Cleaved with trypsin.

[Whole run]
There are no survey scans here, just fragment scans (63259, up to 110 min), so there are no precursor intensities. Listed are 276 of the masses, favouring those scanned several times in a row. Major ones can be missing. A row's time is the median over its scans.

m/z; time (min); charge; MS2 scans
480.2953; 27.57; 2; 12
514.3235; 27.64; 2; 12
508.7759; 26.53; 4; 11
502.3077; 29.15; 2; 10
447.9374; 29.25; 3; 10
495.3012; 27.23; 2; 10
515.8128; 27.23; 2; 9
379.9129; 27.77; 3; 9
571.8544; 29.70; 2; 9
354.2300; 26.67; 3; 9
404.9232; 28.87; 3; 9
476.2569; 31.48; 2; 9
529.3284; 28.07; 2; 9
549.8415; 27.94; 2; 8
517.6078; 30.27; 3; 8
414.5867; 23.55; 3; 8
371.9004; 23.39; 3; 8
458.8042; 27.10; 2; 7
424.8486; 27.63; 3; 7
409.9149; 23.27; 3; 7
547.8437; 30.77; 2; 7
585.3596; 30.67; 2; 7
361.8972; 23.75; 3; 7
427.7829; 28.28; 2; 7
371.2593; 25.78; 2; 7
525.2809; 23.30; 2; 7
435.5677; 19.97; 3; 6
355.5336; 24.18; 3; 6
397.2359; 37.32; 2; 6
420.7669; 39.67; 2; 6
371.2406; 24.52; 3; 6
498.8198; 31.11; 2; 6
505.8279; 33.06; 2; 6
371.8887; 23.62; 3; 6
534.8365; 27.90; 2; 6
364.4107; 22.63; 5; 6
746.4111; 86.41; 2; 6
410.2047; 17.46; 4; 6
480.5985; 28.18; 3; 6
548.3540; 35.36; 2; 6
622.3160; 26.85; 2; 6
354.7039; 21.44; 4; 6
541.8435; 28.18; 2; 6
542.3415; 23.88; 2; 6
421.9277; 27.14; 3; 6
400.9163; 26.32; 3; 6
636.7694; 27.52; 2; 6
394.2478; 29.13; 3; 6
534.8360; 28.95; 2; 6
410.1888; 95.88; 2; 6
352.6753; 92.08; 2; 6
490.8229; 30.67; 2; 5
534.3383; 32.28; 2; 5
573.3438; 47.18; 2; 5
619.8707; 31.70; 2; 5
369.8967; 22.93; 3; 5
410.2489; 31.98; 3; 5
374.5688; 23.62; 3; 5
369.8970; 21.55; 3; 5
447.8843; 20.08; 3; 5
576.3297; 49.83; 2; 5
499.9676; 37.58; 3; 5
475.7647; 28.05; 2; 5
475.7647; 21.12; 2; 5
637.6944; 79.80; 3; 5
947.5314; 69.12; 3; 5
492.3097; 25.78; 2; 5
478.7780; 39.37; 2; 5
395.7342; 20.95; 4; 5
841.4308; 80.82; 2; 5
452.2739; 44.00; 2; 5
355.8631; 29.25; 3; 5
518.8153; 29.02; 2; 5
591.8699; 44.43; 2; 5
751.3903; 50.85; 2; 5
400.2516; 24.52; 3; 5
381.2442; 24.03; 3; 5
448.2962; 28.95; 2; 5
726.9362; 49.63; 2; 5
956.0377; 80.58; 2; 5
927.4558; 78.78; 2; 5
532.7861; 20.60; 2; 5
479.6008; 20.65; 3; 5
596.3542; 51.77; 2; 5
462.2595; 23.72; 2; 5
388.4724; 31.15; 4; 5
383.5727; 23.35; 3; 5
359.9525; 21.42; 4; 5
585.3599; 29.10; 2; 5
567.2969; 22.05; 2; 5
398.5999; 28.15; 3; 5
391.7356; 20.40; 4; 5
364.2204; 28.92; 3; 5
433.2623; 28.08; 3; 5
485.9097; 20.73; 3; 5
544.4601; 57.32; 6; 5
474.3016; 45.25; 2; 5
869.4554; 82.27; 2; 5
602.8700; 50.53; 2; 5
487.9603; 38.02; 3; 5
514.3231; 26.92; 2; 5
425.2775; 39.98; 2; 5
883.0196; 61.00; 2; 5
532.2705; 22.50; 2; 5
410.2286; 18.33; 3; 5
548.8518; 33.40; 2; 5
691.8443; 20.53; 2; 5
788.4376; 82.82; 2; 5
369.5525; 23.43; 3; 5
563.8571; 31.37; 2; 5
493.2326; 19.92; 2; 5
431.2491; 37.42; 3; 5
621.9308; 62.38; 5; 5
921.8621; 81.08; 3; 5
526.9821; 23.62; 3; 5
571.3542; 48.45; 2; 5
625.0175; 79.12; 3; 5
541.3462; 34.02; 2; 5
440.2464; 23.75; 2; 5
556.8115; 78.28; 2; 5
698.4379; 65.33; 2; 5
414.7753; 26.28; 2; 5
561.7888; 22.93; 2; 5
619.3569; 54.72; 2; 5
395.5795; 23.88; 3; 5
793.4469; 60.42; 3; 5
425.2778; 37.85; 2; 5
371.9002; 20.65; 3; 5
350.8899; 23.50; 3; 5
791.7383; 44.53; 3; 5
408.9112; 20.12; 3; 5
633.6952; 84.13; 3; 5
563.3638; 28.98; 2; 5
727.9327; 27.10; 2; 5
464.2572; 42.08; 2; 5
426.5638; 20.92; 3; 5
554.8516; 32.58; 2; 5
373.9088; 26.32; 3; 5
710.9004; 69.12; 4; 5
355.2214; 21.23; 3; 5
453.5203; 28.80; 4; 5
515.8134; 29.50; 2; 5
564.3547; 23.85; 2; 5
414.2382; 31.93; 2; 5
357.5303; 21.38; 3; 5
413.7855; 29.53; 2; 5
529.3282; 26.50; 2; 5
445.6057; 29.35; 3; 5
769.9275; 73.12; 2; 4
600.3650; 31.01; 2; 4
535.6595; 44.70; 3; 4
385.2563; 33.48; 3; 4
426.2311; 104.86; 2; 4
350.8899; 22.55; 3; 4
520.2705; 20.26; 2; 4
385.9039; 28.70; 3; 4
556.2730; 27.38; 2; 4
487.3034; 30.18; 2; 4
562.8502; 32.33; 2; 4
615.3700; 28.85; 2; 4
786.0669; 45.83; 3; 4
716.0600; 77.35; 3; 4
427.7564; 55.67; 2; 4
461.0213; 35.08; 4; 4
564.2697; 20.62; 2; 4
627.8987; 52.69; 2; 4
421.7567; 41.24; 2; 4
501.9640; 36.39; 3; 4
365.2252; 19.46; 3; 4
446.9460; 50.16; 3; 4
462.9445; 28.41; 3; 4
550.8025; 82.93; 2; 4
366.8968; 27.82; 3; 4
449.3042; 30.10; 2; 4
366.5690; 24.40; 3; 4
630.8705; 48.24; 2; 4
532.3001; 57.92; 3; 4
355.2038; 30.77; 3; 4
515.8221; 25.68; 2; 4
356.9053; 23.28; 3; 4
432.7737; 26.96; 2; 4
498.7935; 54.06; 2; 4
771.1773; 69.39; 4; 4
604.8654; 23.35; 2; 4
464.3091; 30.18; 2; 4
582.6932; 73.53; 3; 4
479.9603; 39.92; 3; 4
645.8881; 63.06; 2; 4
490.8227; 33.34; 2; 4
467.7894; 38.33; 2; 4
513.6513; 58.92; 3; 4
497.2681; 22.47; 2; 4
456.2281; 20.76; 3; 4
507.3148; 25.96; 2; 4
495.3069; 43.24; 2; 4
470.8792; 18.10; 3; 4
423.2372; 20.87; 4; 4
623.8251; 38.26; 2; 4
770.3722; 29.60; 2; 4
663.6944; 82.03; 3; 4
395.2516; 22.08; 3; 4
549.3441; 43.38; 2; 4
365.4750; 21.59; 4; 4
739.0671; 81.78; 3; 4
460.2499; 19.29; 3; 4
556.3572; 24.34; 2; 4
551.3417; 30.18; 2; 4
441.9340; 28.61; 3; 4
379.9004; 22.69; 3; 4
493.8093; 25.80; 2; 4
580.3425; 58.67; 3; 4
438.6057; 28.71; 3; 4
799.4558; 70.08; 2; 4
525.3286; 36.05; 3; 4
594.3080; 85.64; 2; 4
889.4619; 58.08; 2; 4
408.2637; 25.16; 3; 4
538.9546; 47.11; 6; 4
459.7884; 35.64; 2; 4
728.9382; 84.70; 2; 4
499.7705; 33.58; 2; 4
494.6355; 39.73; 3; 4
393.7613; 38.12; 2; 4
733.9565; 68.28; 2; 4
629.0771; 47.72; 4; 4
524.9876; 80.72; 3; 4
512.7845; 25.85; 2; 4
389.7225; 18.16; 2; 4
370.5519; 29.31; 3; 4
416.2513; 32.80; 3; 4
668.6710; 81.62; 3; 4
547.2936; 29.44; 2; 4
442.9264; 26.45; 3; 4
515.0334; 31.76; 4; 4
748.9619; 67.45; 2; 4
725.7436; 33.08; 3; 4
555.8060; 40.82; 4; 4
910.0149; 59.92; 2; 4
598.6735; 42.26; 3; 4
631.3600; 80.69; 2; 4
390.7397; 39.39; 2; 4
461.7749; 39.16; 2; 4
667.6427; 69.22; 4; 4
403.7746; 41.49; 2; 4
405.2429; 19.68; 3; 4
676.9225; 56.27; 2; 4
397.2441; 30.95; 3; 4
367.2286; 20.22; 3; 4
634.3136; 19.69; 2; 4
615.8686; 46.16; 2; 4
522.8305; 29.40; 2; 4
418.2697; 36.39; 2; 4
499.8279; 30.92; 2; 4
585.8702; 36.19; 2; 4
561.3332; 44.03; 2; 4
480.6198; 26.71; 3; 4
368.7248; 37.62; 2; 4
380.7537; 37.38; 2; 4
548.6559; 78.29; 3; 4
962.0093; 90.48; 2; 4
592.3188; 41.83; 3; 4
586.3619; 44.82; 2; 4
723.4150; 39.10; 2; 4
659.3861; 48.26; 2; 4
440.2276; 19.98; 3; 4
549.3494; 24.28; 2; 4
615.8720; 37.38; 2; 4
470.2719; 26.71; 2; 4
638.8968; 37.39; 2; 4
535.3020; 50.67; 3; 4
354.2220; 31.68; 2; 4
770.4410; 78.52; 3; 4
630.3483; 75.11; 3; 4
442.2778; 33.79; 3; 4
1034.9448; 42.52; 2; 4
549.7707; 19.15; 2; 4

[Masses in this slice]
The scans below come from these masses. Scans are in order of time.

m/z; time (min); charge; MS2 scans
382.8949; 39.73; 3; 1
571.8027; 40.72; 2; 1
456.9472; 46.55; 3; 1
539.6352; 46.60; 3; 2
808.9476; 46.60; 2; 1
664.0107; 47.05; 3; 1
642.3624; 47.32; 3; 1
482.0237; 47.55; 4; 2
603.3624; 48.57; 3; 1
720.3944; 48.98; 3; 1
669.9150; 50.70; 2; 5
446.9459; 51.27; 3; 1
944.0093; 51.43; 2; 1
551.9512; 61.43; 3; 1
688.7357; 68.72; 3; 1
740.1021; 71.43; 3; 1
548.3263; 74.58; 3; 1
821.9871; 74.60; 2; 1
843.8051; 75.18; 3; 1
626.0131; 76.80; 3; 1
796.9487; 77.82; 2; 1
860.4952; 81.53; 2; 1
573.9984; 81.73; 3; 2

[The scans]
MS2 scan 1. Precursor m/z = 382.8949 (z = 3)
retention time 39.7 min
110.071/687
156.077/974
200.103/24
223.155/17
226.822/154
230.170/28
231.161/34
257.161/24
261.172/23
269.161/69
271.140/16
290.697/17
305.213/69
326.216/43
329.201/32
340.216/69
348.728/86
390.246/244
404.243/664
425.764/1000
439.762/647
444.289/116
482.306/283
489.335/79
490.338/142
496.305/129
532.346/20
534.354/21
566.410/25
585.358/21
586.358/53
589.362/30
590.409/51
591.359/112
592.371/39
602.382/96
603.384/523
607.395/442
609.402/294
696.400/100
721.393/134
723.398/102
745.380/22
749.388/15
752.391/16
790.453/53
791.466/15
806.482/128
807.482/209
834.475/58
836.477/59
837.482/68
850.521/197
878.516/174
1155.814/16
Suggested sequence: (tmtpro)-RFAQAIH - 0.95
Ions assigned:
- 110.071: imm. H
- 156.077: y1
- 200.103: internal-AQ
- 231.161: b1++
- 269.161: y2
- 271.140: internal-AQA
- 305.213: tag ion
- 340.216: b3++
- 404.243: b4++
- 439.762: b5++
- 496.305: b6++
- 591.359: b2-NH3
- 790.453: b4-NH3
- 807.482: b4
- 850.521: a5
- 878.516: b5

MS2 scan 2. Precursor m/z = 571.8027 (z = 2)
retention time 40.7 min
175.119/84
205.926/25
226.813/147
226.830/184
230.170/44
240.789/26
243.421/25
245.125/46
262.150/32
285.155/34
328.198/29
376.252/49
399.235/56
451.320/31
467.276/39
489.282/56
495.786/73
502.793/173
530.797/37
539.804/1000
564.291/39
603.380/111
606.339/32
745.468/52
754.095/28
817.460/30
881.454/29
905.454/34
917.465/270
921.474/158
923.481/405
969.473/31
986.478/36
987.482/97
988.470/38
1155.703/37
Suggested sequence: (tmtpro)-AINM(ox)MSR - 0.55; (tmtpro)-AINMM(ox)SR - 0.35
Same sequence; the site is what is uncertain.
Ions assigned (first sequence):
- 175.119: y1
- 245.125: y2-NH3
- 262.150: y2
- 376.252: b1
- 539.804: parent-CH4SO++
- 603.380: b3
- 817.460: b5-CH4SO
- 881.454: b5

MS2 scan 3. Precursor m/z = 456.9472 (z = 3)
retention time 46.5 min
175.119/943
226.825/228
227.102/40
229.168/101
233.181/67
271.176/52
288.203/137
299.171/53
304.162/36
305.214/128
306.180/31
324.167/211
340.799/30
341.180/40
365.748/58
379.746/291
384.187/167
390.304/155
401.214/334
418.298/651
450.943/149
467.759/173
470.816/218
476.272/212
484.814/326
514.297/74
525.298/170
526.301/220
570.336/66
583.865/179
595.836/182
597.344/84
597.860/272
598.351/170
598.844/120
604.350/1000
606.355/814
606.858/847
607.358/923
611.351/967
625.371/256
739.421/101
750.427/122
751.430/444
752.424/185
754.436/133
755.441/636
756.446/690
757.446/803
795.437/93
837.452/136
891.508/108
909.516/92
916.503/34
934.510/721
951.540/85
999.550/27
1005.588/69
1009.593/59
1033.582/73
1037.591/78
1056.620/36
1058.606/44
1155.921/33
Suggested sequence: (tmtpro)-LPSRPLPER - 0.99
Ions assigned:
- 175.119: y1
- 304.162: y2
- 305.214: tag ion
- 306.180: y5++
- 379.746: b4++
- 384.187: y3-NH3
- 390.304: a1
- 401.214: y3
- 418.298: b1
- 450.943: parent-H2O+++
- 467.759: y8-NH3++
- 476.272: y8++
- 484.814: b6++
- 514.297: y4
- 597.860: b8++
- 611.351: y5
- 750.427: y6-NH3
- 837.452: y7-NH3
- 934.510: y8-NH3
- 951.540: y8

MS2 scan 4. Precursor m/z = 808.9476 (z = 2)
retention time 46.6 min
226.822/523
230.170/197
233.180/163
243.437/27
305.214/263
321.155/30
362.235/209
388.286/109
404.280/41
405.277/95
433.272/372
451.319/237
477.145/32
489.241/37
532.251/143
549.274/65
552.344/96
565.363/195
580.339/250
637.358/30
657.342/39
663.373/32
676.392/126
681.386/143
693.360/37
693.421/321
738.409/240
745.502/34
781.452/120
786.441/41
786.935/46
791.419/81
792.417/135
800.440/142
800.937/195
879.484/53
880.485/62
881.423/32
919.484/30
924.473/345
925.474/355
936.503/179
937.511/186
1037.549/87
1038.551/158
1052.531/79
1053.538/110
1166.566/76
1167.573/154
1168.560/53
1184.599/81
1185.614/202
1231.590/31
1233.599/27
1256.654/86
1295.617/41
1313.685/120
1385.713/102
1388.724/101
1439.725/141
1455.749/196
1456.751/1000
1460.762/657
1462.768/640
Suggested sequence: (tmtpro)-GAFTGADQNK(tmtpro) - 0.99
Ions assigned:
- 305.214: tag ion
- 362.235: b1
- 405.277: a2
- 433.272: b2
- 451.319: y1
- 552.344: a3
- 565.363: y2
- 580.339: b3
- 663.373: b4-H2O
- 676.392: y3-NH3
- 681.386: b4
- 693.421: y3
- 738.409: b5
- 791.419: y4-NH3
- 800.440: parent-NH3++
- 800.937: parent-NH3++ M+1
- 879.484: y5
- 919.484: y6-NH3
- 924.473: b7
- 925.474: b7 M+1
- 936.503: y6
- 937.511: y6 M+1
- 1037.549: y7
- 1052.531: b8
- 1166.566: b9

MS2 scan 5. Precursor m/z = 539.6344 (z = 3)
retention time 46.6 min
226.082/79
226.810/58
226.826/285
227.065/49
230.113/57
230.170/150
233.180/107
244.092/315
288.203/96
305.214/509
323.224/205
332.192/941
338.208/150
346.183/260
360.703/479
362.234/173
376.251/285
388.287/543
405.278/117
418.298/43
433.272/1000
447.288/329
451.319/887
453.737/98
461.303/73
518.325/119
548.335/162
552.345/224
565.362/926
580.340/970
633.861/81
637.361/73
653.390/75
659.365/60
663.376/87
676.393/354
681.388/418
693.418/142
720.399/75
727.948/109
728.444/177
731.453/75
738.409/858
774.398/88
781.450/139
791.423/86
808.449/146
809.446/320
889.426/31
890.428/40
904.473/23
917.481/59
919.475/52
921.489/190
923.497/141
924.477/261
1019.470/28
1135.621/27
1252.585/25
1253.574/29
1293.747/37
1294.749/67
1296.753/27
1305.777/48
The same neutral mass as scan 4, at another charge and at about the same time. The peaks in common include that scan's b2, b3, b4, b5, b7, y1, y2 and y3.
Suggested sequence: (tmtpro)-GAFTGADQNK(tmtpro) - 0.99
Ions assigned:
- 230.113: internal-TGA
- 244.092: internal-DQ
- 305.214: tag ion
- 362.234: b1
- 405.278: a2
- 433.272: b2
- 451.319: y1
- 548.335: y2-NH3
- 552.345: a3
- 565.362: y2
- 580.340: b3
- 653.390: a4
- 663.376: b4-H2O
- 676.393: y3-NH3
- 681.388: b4
- 693.418: y3
- 720.399: b5-H2O
- 738.409: b5
- 781.450: a6
- 808.449: y4
- 809.446: b6
- 919.475: y6-NH3
- 924.477: b7

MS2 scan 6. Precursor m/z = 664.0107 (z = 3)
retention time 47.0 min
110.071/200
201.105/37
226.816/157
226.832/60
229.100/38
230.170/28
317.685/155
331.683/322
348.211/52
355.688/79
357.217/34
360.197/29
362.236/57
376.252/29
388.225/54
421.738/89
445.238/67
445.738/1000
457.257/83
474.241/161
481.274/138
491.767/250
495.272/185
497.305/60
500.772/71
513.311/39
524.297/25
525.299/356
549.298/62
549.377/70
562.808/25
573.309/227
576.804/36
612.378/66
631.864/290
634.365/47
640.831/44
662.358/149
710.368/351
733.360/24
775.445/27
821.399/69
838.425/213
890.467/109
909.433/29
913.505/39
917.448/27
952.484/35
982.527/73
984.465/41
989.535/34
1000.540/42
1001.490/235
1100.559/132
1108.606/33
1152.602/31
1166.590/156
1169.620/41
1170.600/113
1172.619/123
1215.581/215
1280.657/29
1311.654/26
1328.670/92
Suggested sequence: (tmtpro)-GYHLDVYQHVNNAR - 0.99
Ions assigned:
- 110.071: imm. H
- 331.683: b3++
- 355.688: y6++
- 360.197: y3
- 362.236: b1
- 388.225: b4++
- 445.738: b5++
- 474.241: y4
- 495.272: b6++
- 497.305: a2
- 525.299: b2
- 573.309: y5
- 576.804: b7++
- 634.365: a3
- 640.831: b8++
- 662.358: b3
- 710.368: y6
- 775.445: b4
- 821.399: y7-NH3
- 838.425: y7
- 890.467: b5
- 984.465: y8-NH3
- 989.535: b6
- 1001.490: y8
- 1100.559: y9
- 1152.602: b7
- 1215.581: y10
- 1280.657: b8
- 1311.654: y11-NH3
- 1328.670: y11

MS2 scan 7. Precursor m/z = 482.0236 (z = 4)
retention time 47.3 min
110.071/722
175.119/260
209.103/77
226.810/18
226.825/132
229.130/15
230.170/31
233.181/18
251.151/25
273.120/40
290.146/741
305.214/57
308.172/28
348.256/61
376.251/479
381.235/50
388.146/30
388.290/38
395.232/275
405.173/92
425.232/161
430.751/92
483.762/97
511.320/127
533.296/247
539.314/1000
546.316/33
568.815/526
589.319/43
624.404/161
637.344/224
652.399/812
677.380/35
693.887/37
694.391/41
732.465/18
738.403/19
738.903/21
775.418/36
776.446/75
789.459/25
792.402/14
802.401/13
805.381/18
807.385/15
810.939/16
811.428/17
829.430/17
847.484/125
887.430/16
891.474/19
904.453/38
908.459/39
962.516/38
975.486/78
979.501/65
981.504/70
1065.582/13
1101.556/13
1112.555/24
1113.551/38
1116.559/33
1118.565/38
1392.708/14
Suggested sequence: (tmtpro)-AYIHAVEK(tmtpro)N(deam)DR - 0.99
Ions assigned:
- 110.071: imm. H
- 175.119: y1
- 209.103: internal-HA
- 251.151: internal-IH
- 273.120: y2-NH3
- 290.146: y2
- 305.214: tag ion
- 308.172: internal-HAV
- 348.256: a1
- 376.251: b1
- 388.146: y3-NH3
- 395.232: b4++
- 405.173: y3
- 425.232: y8+++
- 430.751: b5++
- 483.762: y5++
- 511.320: a2
- 533.296: y6++
- 539.314: b2
- 568.815: y7++
- 624.404: a3
- 637.344: y8++
- 652.399: b3
- 677.380: internal-EK(tmtpro)N(deam)
- 693.887: y9++
- 694.391: y9++ M+1
- 775.418: y10++
- 776.446: internal-VEK(tmtpro)N(deam)
- 789.459: b4
- 792.402: internal-EK(tmtpro)N(deam)D
- 1065.582: y6

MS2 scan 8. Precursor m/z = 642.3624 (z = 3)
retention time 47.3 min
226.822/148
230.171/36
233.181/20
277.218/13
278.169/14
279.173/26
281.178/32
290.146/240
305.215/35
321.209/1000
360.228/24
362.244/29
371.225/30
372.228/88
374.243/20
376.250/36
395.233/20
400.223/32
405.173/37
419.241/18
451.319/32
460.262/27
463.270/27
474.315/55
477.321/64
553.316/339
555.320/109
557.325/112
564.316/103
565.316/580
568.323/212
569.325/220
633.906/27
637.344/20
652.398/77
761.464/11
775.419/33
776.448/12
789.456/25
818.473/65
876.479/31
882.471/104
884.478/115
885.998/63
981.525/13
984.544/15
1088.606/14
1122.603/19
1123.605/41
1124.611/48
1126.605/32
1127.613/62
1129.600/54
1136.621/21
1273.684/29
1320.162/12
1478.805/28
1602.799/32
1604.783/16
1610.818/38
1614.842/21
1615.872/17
The same neutral mass as scan 7, at another charge and at about the same time. The peaks in common include that scan's b1, b3, b4, b4++, y2, y3, y8++ and y10++.
Suggested sequence: (tmtpro)-AYIHAVEK(tmtpro)N(deam)DR - 0.70
Ions assigned:
- 290.146: y2
- 305.215: tag ion
- 376.250: b1
- 395.233: b4++
- 405.173: y3
- 419.241: y4++
- 637.344: y8++
- 652.398: b3
- 761.464: a4
- 775.419: y10++
- 789.456: b4
- 818.473: b9++
- 1088.606: b7
- 1136.621: y7
- 1273.684: y8

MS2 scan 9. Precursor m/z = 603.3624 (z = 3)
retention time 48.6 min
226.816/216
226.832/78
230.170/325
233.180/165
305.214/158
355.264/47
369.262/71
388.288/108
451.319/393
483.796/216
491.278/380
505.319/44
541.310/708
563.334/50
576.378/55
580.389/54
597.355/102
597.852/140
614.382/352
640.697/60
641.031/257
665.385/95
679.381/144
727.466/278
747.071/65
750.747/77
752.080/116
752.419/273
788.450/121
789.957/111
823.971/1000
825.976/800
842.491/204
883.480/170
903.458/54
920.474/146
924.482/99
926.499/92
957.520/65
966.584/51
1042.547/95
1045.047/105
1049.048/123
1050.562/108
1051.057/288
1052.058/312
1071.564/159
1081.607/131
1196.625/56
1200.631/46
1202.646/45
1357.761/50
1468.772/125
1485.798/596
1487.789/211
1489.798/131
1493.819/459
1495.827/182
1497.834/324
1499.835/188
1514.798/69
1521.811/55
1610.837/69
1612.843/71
Suggested sequence: (tmtpro)-K(tmtpro)NDDLYK(tmtpro) - 0.99
Ions assigned:
- 305.214: tag ion
- 369.262: b1++
- 451.319: y1
- 483.796: b3++
- 541.310: b4++
- 597.355: parent-H2O+++
- 597.852: b5++
- 614.382: y2
- 679.381: b6++
- 727.466: y3
- 842.491: y4
- 957.520: y5
- 966.584: b3
- 1071.564: y6
- 1081.607: b4
- 1357.761: b6

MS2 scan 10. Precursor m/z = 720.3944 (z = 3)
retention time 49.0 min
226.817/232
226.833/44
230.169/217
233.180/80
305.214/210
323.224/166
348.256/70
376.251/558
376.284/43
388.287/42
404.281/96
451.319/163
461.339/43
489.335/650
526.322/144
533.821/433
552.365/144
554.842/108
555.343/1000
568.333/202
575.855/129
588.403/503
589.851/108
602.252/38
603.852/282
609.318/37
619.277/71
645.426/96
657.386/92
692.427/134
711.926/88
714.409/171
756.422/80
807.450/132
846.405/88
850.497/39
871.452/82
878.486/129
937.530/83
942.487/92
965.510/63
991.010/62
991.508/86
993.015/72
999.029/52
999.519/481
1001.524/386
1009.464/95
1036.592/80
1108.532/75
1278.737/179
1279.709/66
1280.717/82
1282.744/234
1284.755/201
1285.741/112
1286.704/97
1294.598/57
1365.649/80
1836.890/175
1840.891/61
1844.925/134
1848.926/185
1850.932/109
Suggested sequence: (tmtpro)-GK(tmtpro)AGEVYNLGGNSER - 0.90
Ions assigned:
- 305.214: tag ion
- 526.322: b5++
- 575.855: b6++
- 602.252: y6-NH3
- 619.277: y6
- 657.386: b7++
- 714.409: b8++
- 846.405: y8
- 1009.464: y9
- 1108.532: y10
- 1294.598: y12
- 1365.649: y13

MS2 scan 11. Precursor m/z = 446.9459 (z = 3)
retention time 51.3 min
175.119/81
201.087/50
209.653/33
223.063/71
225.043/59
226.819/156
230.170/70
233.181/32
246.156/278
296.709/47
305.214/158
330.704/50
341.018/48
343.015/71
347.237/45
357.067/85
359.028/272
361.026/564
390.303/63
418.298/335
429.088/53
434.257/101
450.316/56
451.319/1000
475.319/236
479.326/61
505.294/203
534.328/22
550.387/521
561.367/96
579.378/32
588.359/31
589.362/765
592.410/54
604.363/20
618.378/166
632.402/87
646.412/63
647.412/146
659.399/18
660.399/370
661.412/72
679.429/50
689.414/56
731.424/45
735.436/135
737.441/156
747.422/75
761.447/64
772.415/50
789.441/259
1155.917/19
Suggested sequence: (tmtpro)-LGNAEVK(tmtpro) - 0.99
Ions assigned:
- 201.087: internal-AE
- 305.214: tag ion
- 390.303: a1
- 418.298: b1
- 451.319: y1
- 475.319: b2
- 550.387: y2
- 561.367: a3
- 589.362: b3
- 632.402: a4
- 660.399: b4
- 679.429: y3
- 761.447: a5
- 772.415: b5-NH3
- 789.441: b5

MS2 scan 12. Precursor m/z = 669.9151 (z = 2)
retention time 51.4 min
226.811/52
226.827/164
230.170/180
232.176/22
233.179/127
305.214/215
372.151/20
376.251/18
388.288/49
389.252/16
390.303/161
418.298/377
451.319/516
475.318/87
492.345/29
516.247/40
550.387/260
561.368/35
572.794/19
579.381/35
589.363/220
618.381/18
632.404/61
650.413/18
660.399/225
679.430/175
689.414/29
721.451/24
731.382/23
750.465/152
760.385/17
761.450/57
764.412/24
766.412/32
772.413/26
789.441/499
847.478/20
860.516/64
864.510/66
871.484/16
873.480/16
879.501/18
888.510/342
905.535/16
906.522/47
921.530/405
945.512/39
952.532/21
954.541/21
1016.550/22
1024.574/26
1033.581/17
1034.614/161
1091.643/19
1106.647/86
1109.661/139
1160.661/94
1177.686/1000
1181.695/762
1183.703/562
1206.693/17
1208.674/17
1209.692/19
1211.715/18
The same neutral mass as scan 11, at another charge and at about the same time. Shared peaks include that scan's b1, b2, b3, b4, b5, y1, y2 and y3.
Suggested sequence: (tmtpro)-LGNAEVK(tmtpro) - 0.99
Ions assigned:
- 305.214: tag ion
- 372.151: internal-GNAE
- 390.303: a1
- 418.298: b1
- 451.319: y1
- 475.318: b2
- 550.387: y2
- 561.368: a3
- 589.363: b3
- 632.404: a4
- 660.399: b4
- 679.430: y3
- 750.465: y4
- 761.450: a5
- 772.413: b5-NH3
- 789.441: b5
- 847.478: y5-NH3
- 860.516: a6
- 864.510: y5
- 871.484: b6-NH3
- 888.510: b6
- 921.530: y6
Probably mixed in: (tmtpro)-ALEAAGAK(tmtpro) [z=2] - y3 579.381, b3 618.381, y4 650.413, b4 689.414, y5 721.451

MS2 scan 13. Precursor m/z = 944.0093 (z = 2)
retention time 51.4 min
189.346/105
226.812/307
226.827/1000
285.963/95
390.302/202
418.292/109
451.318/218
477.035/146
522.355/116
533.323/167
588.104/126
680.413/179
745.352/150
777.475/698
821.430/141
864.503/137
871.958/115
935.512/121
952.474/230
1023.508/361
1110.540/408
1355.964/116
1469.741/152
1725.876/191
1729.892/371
Suggested sequence: (tmtpro)-IDSNSMASPGTAK(tmtpro) - 0.99
Ions assigned:
- 390.302: a1
- 418.292: b1
- 451.318: y1
- 522.355: y2
- 533.323: b2
- 680.413: y4
- 777.475: y5
- 821.430: b5
- 864.503: y6
- 952.474: b6
- 1023.508: b7
- 1110.540: b8

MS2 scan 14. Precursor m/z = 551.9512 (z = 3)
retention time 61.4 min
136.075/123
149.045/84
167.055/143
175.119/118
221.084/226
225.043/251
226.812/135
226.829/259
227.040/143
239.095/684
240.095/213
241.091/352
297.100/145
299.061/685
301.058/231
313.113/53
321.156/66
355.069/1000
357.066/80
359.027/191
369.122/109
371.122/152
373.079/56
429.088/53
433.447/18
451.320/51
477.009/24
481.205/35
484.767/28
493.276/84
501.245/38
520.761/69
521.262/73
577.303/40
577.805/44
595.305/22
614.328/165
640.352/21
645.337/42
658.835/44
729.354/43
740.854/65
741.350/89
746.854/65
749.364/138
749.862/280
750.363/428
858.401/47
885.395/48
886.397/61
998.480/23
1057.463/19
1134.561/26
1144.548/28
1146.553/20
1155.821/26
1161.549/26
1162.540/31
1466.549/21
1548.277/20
Suggested sequence: (tmtpro)-GMFREDLYYR - 0.90
Ions assigned:
- 136.075: imm. Y
- 175.119: y1
- 321.156: y2-NH3
- 493.276: b2
- 501.245: y3
- 520.761: b6++
- 521.262: b6++ M+1
- 577.303: b7++
- 577.805: b7++ M+1
- 614.328: y4
- 658.835: b8++
- 729.354: y5
- 858.401: y6
- 1144.548: y8-NH3

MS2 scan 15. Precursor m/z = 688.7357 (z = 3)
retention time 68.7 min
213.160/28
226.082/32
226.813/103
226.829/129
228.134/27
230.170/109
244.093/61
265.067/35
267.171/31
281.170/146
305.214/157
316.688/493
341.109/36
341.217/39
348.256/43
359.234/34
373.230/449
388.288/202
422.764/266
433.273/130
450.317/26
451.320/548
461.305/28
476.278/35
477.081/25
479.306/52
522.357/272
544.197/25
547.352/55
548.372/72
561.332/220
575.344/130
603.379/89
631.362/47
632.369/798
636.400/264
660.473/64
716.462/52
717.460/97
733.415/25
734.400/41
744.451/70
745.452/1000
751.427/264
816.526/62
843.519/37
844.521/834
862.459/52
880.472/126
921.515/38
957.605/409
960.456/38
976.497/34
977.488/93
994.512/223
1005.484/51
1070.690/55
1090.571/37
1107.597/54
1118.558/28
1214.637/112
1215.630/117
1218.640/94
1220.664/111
Suggested sequence: (tmtpro)-QQALVLINEDNAK(tmtpro) - 0.99
Ions assigned:
- 213.160: internal-LV
- 226.082: internal-NE-H2O
- 228.134: internal-IN
- 244.093: internal-NE
- 305.214: tag ion
- 341.217: internal-LIN
- 433.273: b1
- 451.320: y1
- 522.357: y2
- 561.332: b2
- 632.369: b3
- 636.400: y3
- 717.460: a4
- 733.415: y4-H2O
- 734.400: y4-NH3
- 745.452: b4
- 751.427: y4
- 816.526: a5
- 844.521: b5
- 862.459: y5-H2O
- 880.472: y5
- 957.605: b6
- 976.497: y6-H2O
- 977.488: y6-NH3
- 994.512: y6
- 1070.690: b7
- 1090.571: y7-NH3
- 1107.597: y7

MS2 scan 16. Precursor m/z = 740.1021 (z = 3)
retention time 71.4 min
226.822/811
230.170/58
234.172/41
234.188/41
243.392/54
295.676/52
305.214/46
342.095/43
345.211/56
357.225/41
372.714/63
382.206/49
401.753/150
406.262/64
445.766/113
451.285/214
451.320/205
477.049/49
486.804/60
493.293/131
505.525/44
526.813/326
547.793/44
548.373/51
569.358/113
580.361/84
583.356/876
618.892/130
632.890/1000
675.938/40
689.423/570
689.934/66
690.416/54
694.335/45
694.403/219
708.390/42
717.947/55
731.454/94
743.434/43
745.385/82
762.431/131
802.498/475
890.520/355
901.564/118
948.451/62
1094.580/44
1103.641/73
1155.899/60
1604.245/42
Suggested sequence: (tmtpro)-STPVLVAN(deam)GALPVNEK(tmtpro) - 0.90
Ions assigned:
- 305.214: tag ion
- 445.766: y5++
- 451.320: y1
- 493.293: b2
- 580.361: y2
- 694.403: y3
- 802.498: b5
- 890.520: y5
- 901.564: b6

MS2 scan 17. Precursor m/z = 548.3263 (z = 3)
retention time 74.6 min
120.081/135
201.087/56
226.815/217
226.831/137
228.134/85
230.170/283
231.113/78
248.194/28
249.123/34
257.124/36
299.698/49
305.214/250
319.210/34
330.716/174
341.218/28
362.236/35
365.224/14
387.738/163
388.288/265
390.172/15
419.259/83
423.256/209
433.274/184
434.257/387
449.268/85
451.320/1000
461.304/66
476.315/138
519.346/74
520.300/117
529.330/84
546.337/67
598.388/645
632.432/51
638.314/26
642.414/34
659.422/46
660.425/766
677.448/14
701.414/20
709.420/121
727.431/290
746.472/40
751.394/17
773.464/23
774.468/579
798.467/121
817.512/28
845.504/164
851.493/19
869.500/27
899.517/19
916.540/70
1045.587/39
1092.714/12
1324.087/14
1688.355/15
Suggested sequence: (tmtpro)-ELINAAEFK(tmtpro) - 0.99
Ions assigned:
- 120.081: imm. F
- 201.087: internal-AE
- 228.134: internal-IN
- 257.124: internal-NAA
- 299.698: y2++
- 305.214: tag ion
- 341.218: internal-LIN
- 434.257: b1
- 451.320: y1
- 519.346: a2
- 529.330: b2-H2O
- 598.388: y2
- 632.432: a3
- 642.414: b3-H2O
- 660.425: b3
- 709.420: y3-H2O
- 727.431: y3
- 746.472: a4
- 774.468: b4
- 798.467: y4
- 817.512: a5
- 845.504: b5
- 851.493: y5-H2O
- 869.500: y5
- 899.517: b6-NH3
- 916.540: b6
- 1045.587: b7

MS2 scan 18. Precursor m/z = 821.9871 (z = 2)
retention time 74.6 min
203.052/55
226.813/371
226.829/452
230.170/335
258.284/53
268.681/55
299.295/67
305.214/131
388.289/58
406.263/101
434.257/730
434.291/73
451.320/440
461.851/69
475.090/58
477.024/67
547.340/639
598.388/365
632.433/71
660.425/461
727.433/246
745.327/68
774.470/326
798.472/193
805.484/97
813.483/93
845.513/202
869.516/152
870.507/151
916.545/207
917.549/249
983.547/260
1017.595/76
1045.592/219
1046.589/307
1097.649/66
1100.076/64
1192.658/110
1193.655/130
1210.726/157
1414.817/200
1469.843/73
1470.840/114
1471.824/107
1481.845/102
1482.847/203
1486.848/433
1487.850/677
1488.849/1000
The same neutral mass as scan 17, at another charge and at about the same time. Recurring here: that scan's b5, b6, b7, y1, y2, y3, y4 and y5.
Suggested sequence: (tmtpro)-ELINAAEFK(tmtpro) - 0.99
Ions assigned:
- 305.214: tag ion
- 406.263: a1
- 434.257: b1
- 434.291: y1-NH3
- 451.320: y1
- 547.340: b2
- 598.388: y2
- 632.433: a3
- 660.425: b3
- 727.433: y3
- 774.470: b4
- 798.472: y4
- 813.483: parent-NH3++
- 845.513: b5
- 869.516: y5
- 916.545: b6
- 983.547: y6
- 1017.595: a7
- 1045.592: b7
- 1192.658: b8
- 1193.655: b8 M+1

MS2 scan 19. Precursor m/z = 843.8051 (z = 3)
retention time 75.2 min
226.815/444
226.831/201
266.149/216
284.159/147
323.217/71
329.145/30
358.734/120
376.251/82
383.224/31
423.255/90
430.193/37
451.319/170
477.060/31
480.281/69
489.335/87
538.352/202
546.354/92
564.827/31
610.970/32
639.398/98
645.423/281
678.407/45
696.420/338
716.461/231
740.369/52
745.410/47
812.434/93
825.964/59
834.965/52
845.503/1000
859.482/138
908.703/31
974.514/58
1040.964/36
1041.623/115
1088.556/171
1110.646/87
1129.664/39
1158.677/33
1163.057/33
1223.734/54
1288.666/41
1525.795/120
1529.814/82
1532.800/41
Suggested sequence: (tmtpro)-AIGVAEPVSITVNDYGTSK(tmtpro) - 0.99
Ions assigned:
- 266.149: internal-PVS-H2O
- 284.159: internal-PVS
- 329.145: internal-VND
- 376.251: b1
- 430.193: internal-TVND
- 451.319: y1
- 489.335: b2
- 538.352: y2
- 546.354: b3
- 639.398: y3
- 645.423: b4
- 678.407: y4-H2O
- 696.420: y4
- 716.461: b5
- 845.503: b6
- 859.482: y5
- 974.514: y6
- 1041.623: b8
- 1088.556: y7
- 1110.646: b9-H2O
- 1223.734: b10-H2O
- 1288.666: y9

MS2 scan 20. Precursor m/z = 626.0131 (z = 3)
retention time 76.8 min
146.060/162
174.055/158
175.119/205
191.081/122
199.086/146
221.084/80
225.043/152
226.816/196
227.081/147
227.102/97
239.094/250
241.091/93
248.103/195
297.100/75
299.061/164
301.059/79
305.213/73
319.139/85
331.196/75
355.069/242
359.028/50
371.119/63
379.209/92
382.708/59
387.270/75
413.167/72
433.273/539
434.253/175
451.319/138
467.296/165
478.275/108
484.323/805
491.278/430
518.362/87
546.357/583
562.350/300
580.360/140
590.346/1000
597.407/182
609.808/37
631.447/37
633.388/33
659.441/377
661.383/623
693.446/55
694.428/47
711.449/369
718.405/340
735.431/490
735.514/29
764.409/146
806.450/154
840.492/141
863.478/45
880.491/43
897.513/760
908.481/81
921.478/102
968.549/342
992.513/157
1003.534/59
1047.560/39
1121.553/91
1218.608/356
Suggested sequence: (tmtpro)-EGVAGW(kyn)AGENLPLVR - 0.90
Ions assigned:
- 175.119: y1
- 248.103: internal-GW(kyn)
- 305.213: tag ion
- 319.139: internal-AGW(kyn)
- 387.270: y3
- 434.253: b1
- 467.296: y4-NH3
- 484.323: y4
- 491.278: b2
- 562.350: a3
- 590.346: b3
- 597.407: y5
- 633.388: a4
- 661.383: b4
- 694.428: y6-NH3
- 711.449: y6
- 718.405: b5
- 840.492: y7
- 880.491: y8-NH3
- 897.513: y8
- 908.481: b6
- 968.549: y9

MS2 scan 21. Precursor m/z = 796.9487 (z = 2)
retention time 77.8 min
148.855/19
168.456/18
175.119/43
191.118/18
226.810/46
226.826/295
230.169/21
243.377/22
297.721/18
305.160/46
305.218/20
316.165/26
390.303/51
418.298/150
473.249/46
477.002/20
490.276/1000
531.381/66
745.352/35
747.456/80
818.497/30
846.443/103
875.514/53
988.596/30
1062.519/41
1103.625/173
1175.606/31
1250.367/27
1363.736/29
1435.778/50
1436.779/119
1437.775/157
Suggested sequence: (tmtpro)-LITDAGIDPAFR - 0.99
Ions assigned:
- 175.119: y1
- 305.160: y2-NH3
- 316.165: internal-PAF
- 390.303: a1
- 418.298: b1
- 473.249: y4-NH3
- 490.276: y4
- 531.381: b2
- 747.456: b4
- 818.497: b5
- 846.443: y8
- 875.514: b6
- 988.596: b7
- 1062.519: y10
- 1103.625: b8
- 1175.606: y11

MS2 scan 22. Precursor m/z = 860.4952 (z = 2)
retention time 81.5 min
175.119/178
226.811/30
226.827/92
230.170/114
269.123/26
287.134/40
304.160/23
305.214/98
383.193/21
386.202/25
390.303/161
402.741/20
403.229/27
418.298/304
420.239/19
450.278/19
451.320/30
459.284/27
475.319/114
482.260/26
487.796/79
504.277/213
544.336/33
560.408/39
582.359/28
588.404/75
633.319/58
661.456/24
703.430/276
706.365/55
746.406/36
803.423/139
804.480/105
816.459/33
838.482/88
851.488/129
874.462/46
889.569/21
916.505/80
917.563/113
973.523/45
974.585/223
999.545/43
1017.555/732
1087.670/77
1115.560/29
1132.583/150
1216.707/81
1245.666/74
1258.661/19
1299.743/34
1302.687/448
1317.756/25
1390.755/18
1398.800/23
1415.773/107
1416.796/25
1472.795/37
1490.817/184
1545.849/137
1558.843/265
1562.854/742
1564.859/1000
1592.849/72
Suggested sequence: (tmtpro)-LGLDTLGIETVER - 0.99
Ions assigned:
- 175.119: y1
- 287.134: y2-NH3
- 304.160: y2
- 305.214: tag ion
- 386.202: y3-NH3
- 390.303: a1
- 403.229: y3
- 418.298: b1
- 475.319: b2
- 504.277: y4
- 560.408: a3
- 588.404: b3
- 633.319: y5
- 703.430: b4
- 746.406: y6
- 803.423: y7
- 804.480: b5
- 851.488: parent-H2O++
- 889.569: a6
- 916.505: y8
- 917.563: b6
- 974.585: b7
- 999.545: y9-H2O
- 1017.555: y9
- 1087.670: b8
- 1115.560: y10-NH3
- 1132.583: y10
- 1216.707: b9
- 1245.666: y11
- 1299.743: b10-H2O
- 1302.687: y12
- 1317.756: b10

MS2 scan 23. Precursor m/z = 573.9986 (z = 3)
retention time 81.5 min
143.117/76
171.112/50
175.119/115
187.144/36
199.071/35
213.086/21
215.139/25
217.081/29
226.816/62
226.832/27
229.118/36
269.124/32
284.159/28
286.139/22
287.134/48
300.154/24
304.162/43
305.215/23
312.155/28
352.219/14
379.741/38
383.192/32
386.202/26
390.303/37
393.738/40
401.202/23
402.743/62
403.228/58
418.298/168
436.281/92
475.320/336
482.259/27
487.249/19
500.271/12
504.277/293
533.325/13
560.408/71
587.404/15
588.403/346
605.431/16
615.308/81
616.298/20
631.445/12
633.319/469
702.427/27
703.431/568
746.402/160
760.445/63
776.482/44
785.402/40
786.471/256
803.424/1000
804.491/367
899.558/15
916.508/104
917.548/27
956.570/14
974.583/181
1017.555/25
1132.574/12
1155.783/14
The same neutral mass as scan 22, in a different charge state and at about the same time. Shared peaks include that scan's y3, y4, y5, y6, y7, y8, y9 and y10.
Suggested sequence: (tmtpro)-LGLDTLGIETVER - 0.99
Ions assigned:
- 143.117: internal-GL-CO
- 171.112: internal-GL
- 175.119: y1
- 187.144: internal-TL-CO
- 199.071: internal-DT-H2O
- 215.139: internal-TL
- 217.081: internal-DT
- 229.118: internal-LD
- 286.139: internal-GLD
- 287.134: y2-NH3
- 300.154: internal-GIE
- 304.162: y2
- 305.215: tag ion
- 386.202: y3-NH3
- 390.303: a1
- 401.202: internal-GIET
- 403.228: y3
- 418.298: b1
- 475.320: b2
- 487.249: y4-NH3
- 500.271: y9-H2O++
- 504.277: y4
- 560.408: a3
- 588.403: b3
- 615.308: y5-H2O
- 616.298: y5-NH3
- 633.319: y5
- 703.431: b4
- 746.402: y6
- 786.471: b5-H2O
- 803.424: y7
- 899.558: b6-H2O
- 916.508: y8
- 956.570: b7-H2O
- 974.583: b7
- 1017.555: y9
- 1132.574: y10

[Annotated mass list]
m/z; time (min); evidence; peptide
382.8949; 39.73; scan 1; (tmtpro)-RFAQAIH
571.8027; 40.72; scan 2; (tmtpro)-AINM(ox)MSR (site uncertain)
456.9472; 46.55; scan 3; (tmtpro)-LPSRPLPER
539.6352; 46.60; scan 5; (tmtpro)-GAFTGADQNK(tmtpro)
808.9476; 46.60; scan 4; (tmtpro)-GAFTGADQNK(tmtpro)
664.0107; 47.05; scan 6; (tmtpro)-GYHLDVYQHVNNAR
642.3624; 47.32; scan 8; (tmtpro)-AYIHAVEK(tmtpro)N(deam)DR (uncertain)
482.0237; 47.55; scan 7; (tmtpro)-AYIHAVEK(tmtpro)N(deam)DR
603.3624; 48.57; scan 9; (tmtpro)-K(tmtpro)NDDLYK(tmtpro)
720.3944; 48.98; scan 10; (tmtpro)-GK(tmtpro)AGEVYNLGGNSER
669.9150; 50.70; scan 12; (tmtpro)-LGNAEVK(tmtpro)
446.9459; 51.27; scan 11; (tmtpro)-LGNAEVK(tmtpro)
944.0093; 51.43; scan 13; (tmtpro)-IDSNSMASPGTAK(tmtpro)
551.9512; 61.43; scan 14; (tmtpro)-GMFREDLYYR
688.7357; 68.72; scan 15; (tmtpro)-QQALVLINEDNAK(tmtpro)
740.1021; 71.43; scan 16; (tmtpro)-STPVLVAN(deam)GALPVNEK(tmtpro)
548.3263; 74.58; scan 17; (tmtpro)-ELINAAEFK(tmtpro)
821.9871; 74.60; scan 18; (tmtpro)-ELINAAEFK(tmtpro)
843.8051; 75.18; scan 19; (tmtpro)-AIGVAEPVSITVNDYGTSK(tmtpro)
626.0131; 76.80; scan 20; (tmtpro)-EGVAGW(kyn)AGENLPLVR
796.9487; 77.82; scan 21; (tmtpro)-LITDAGIDPAFR
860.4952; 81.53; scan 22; (tmtpro)-LGLDTLGIETVER
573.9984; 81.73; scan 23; (tmtpro)-LGLDTLGIETVER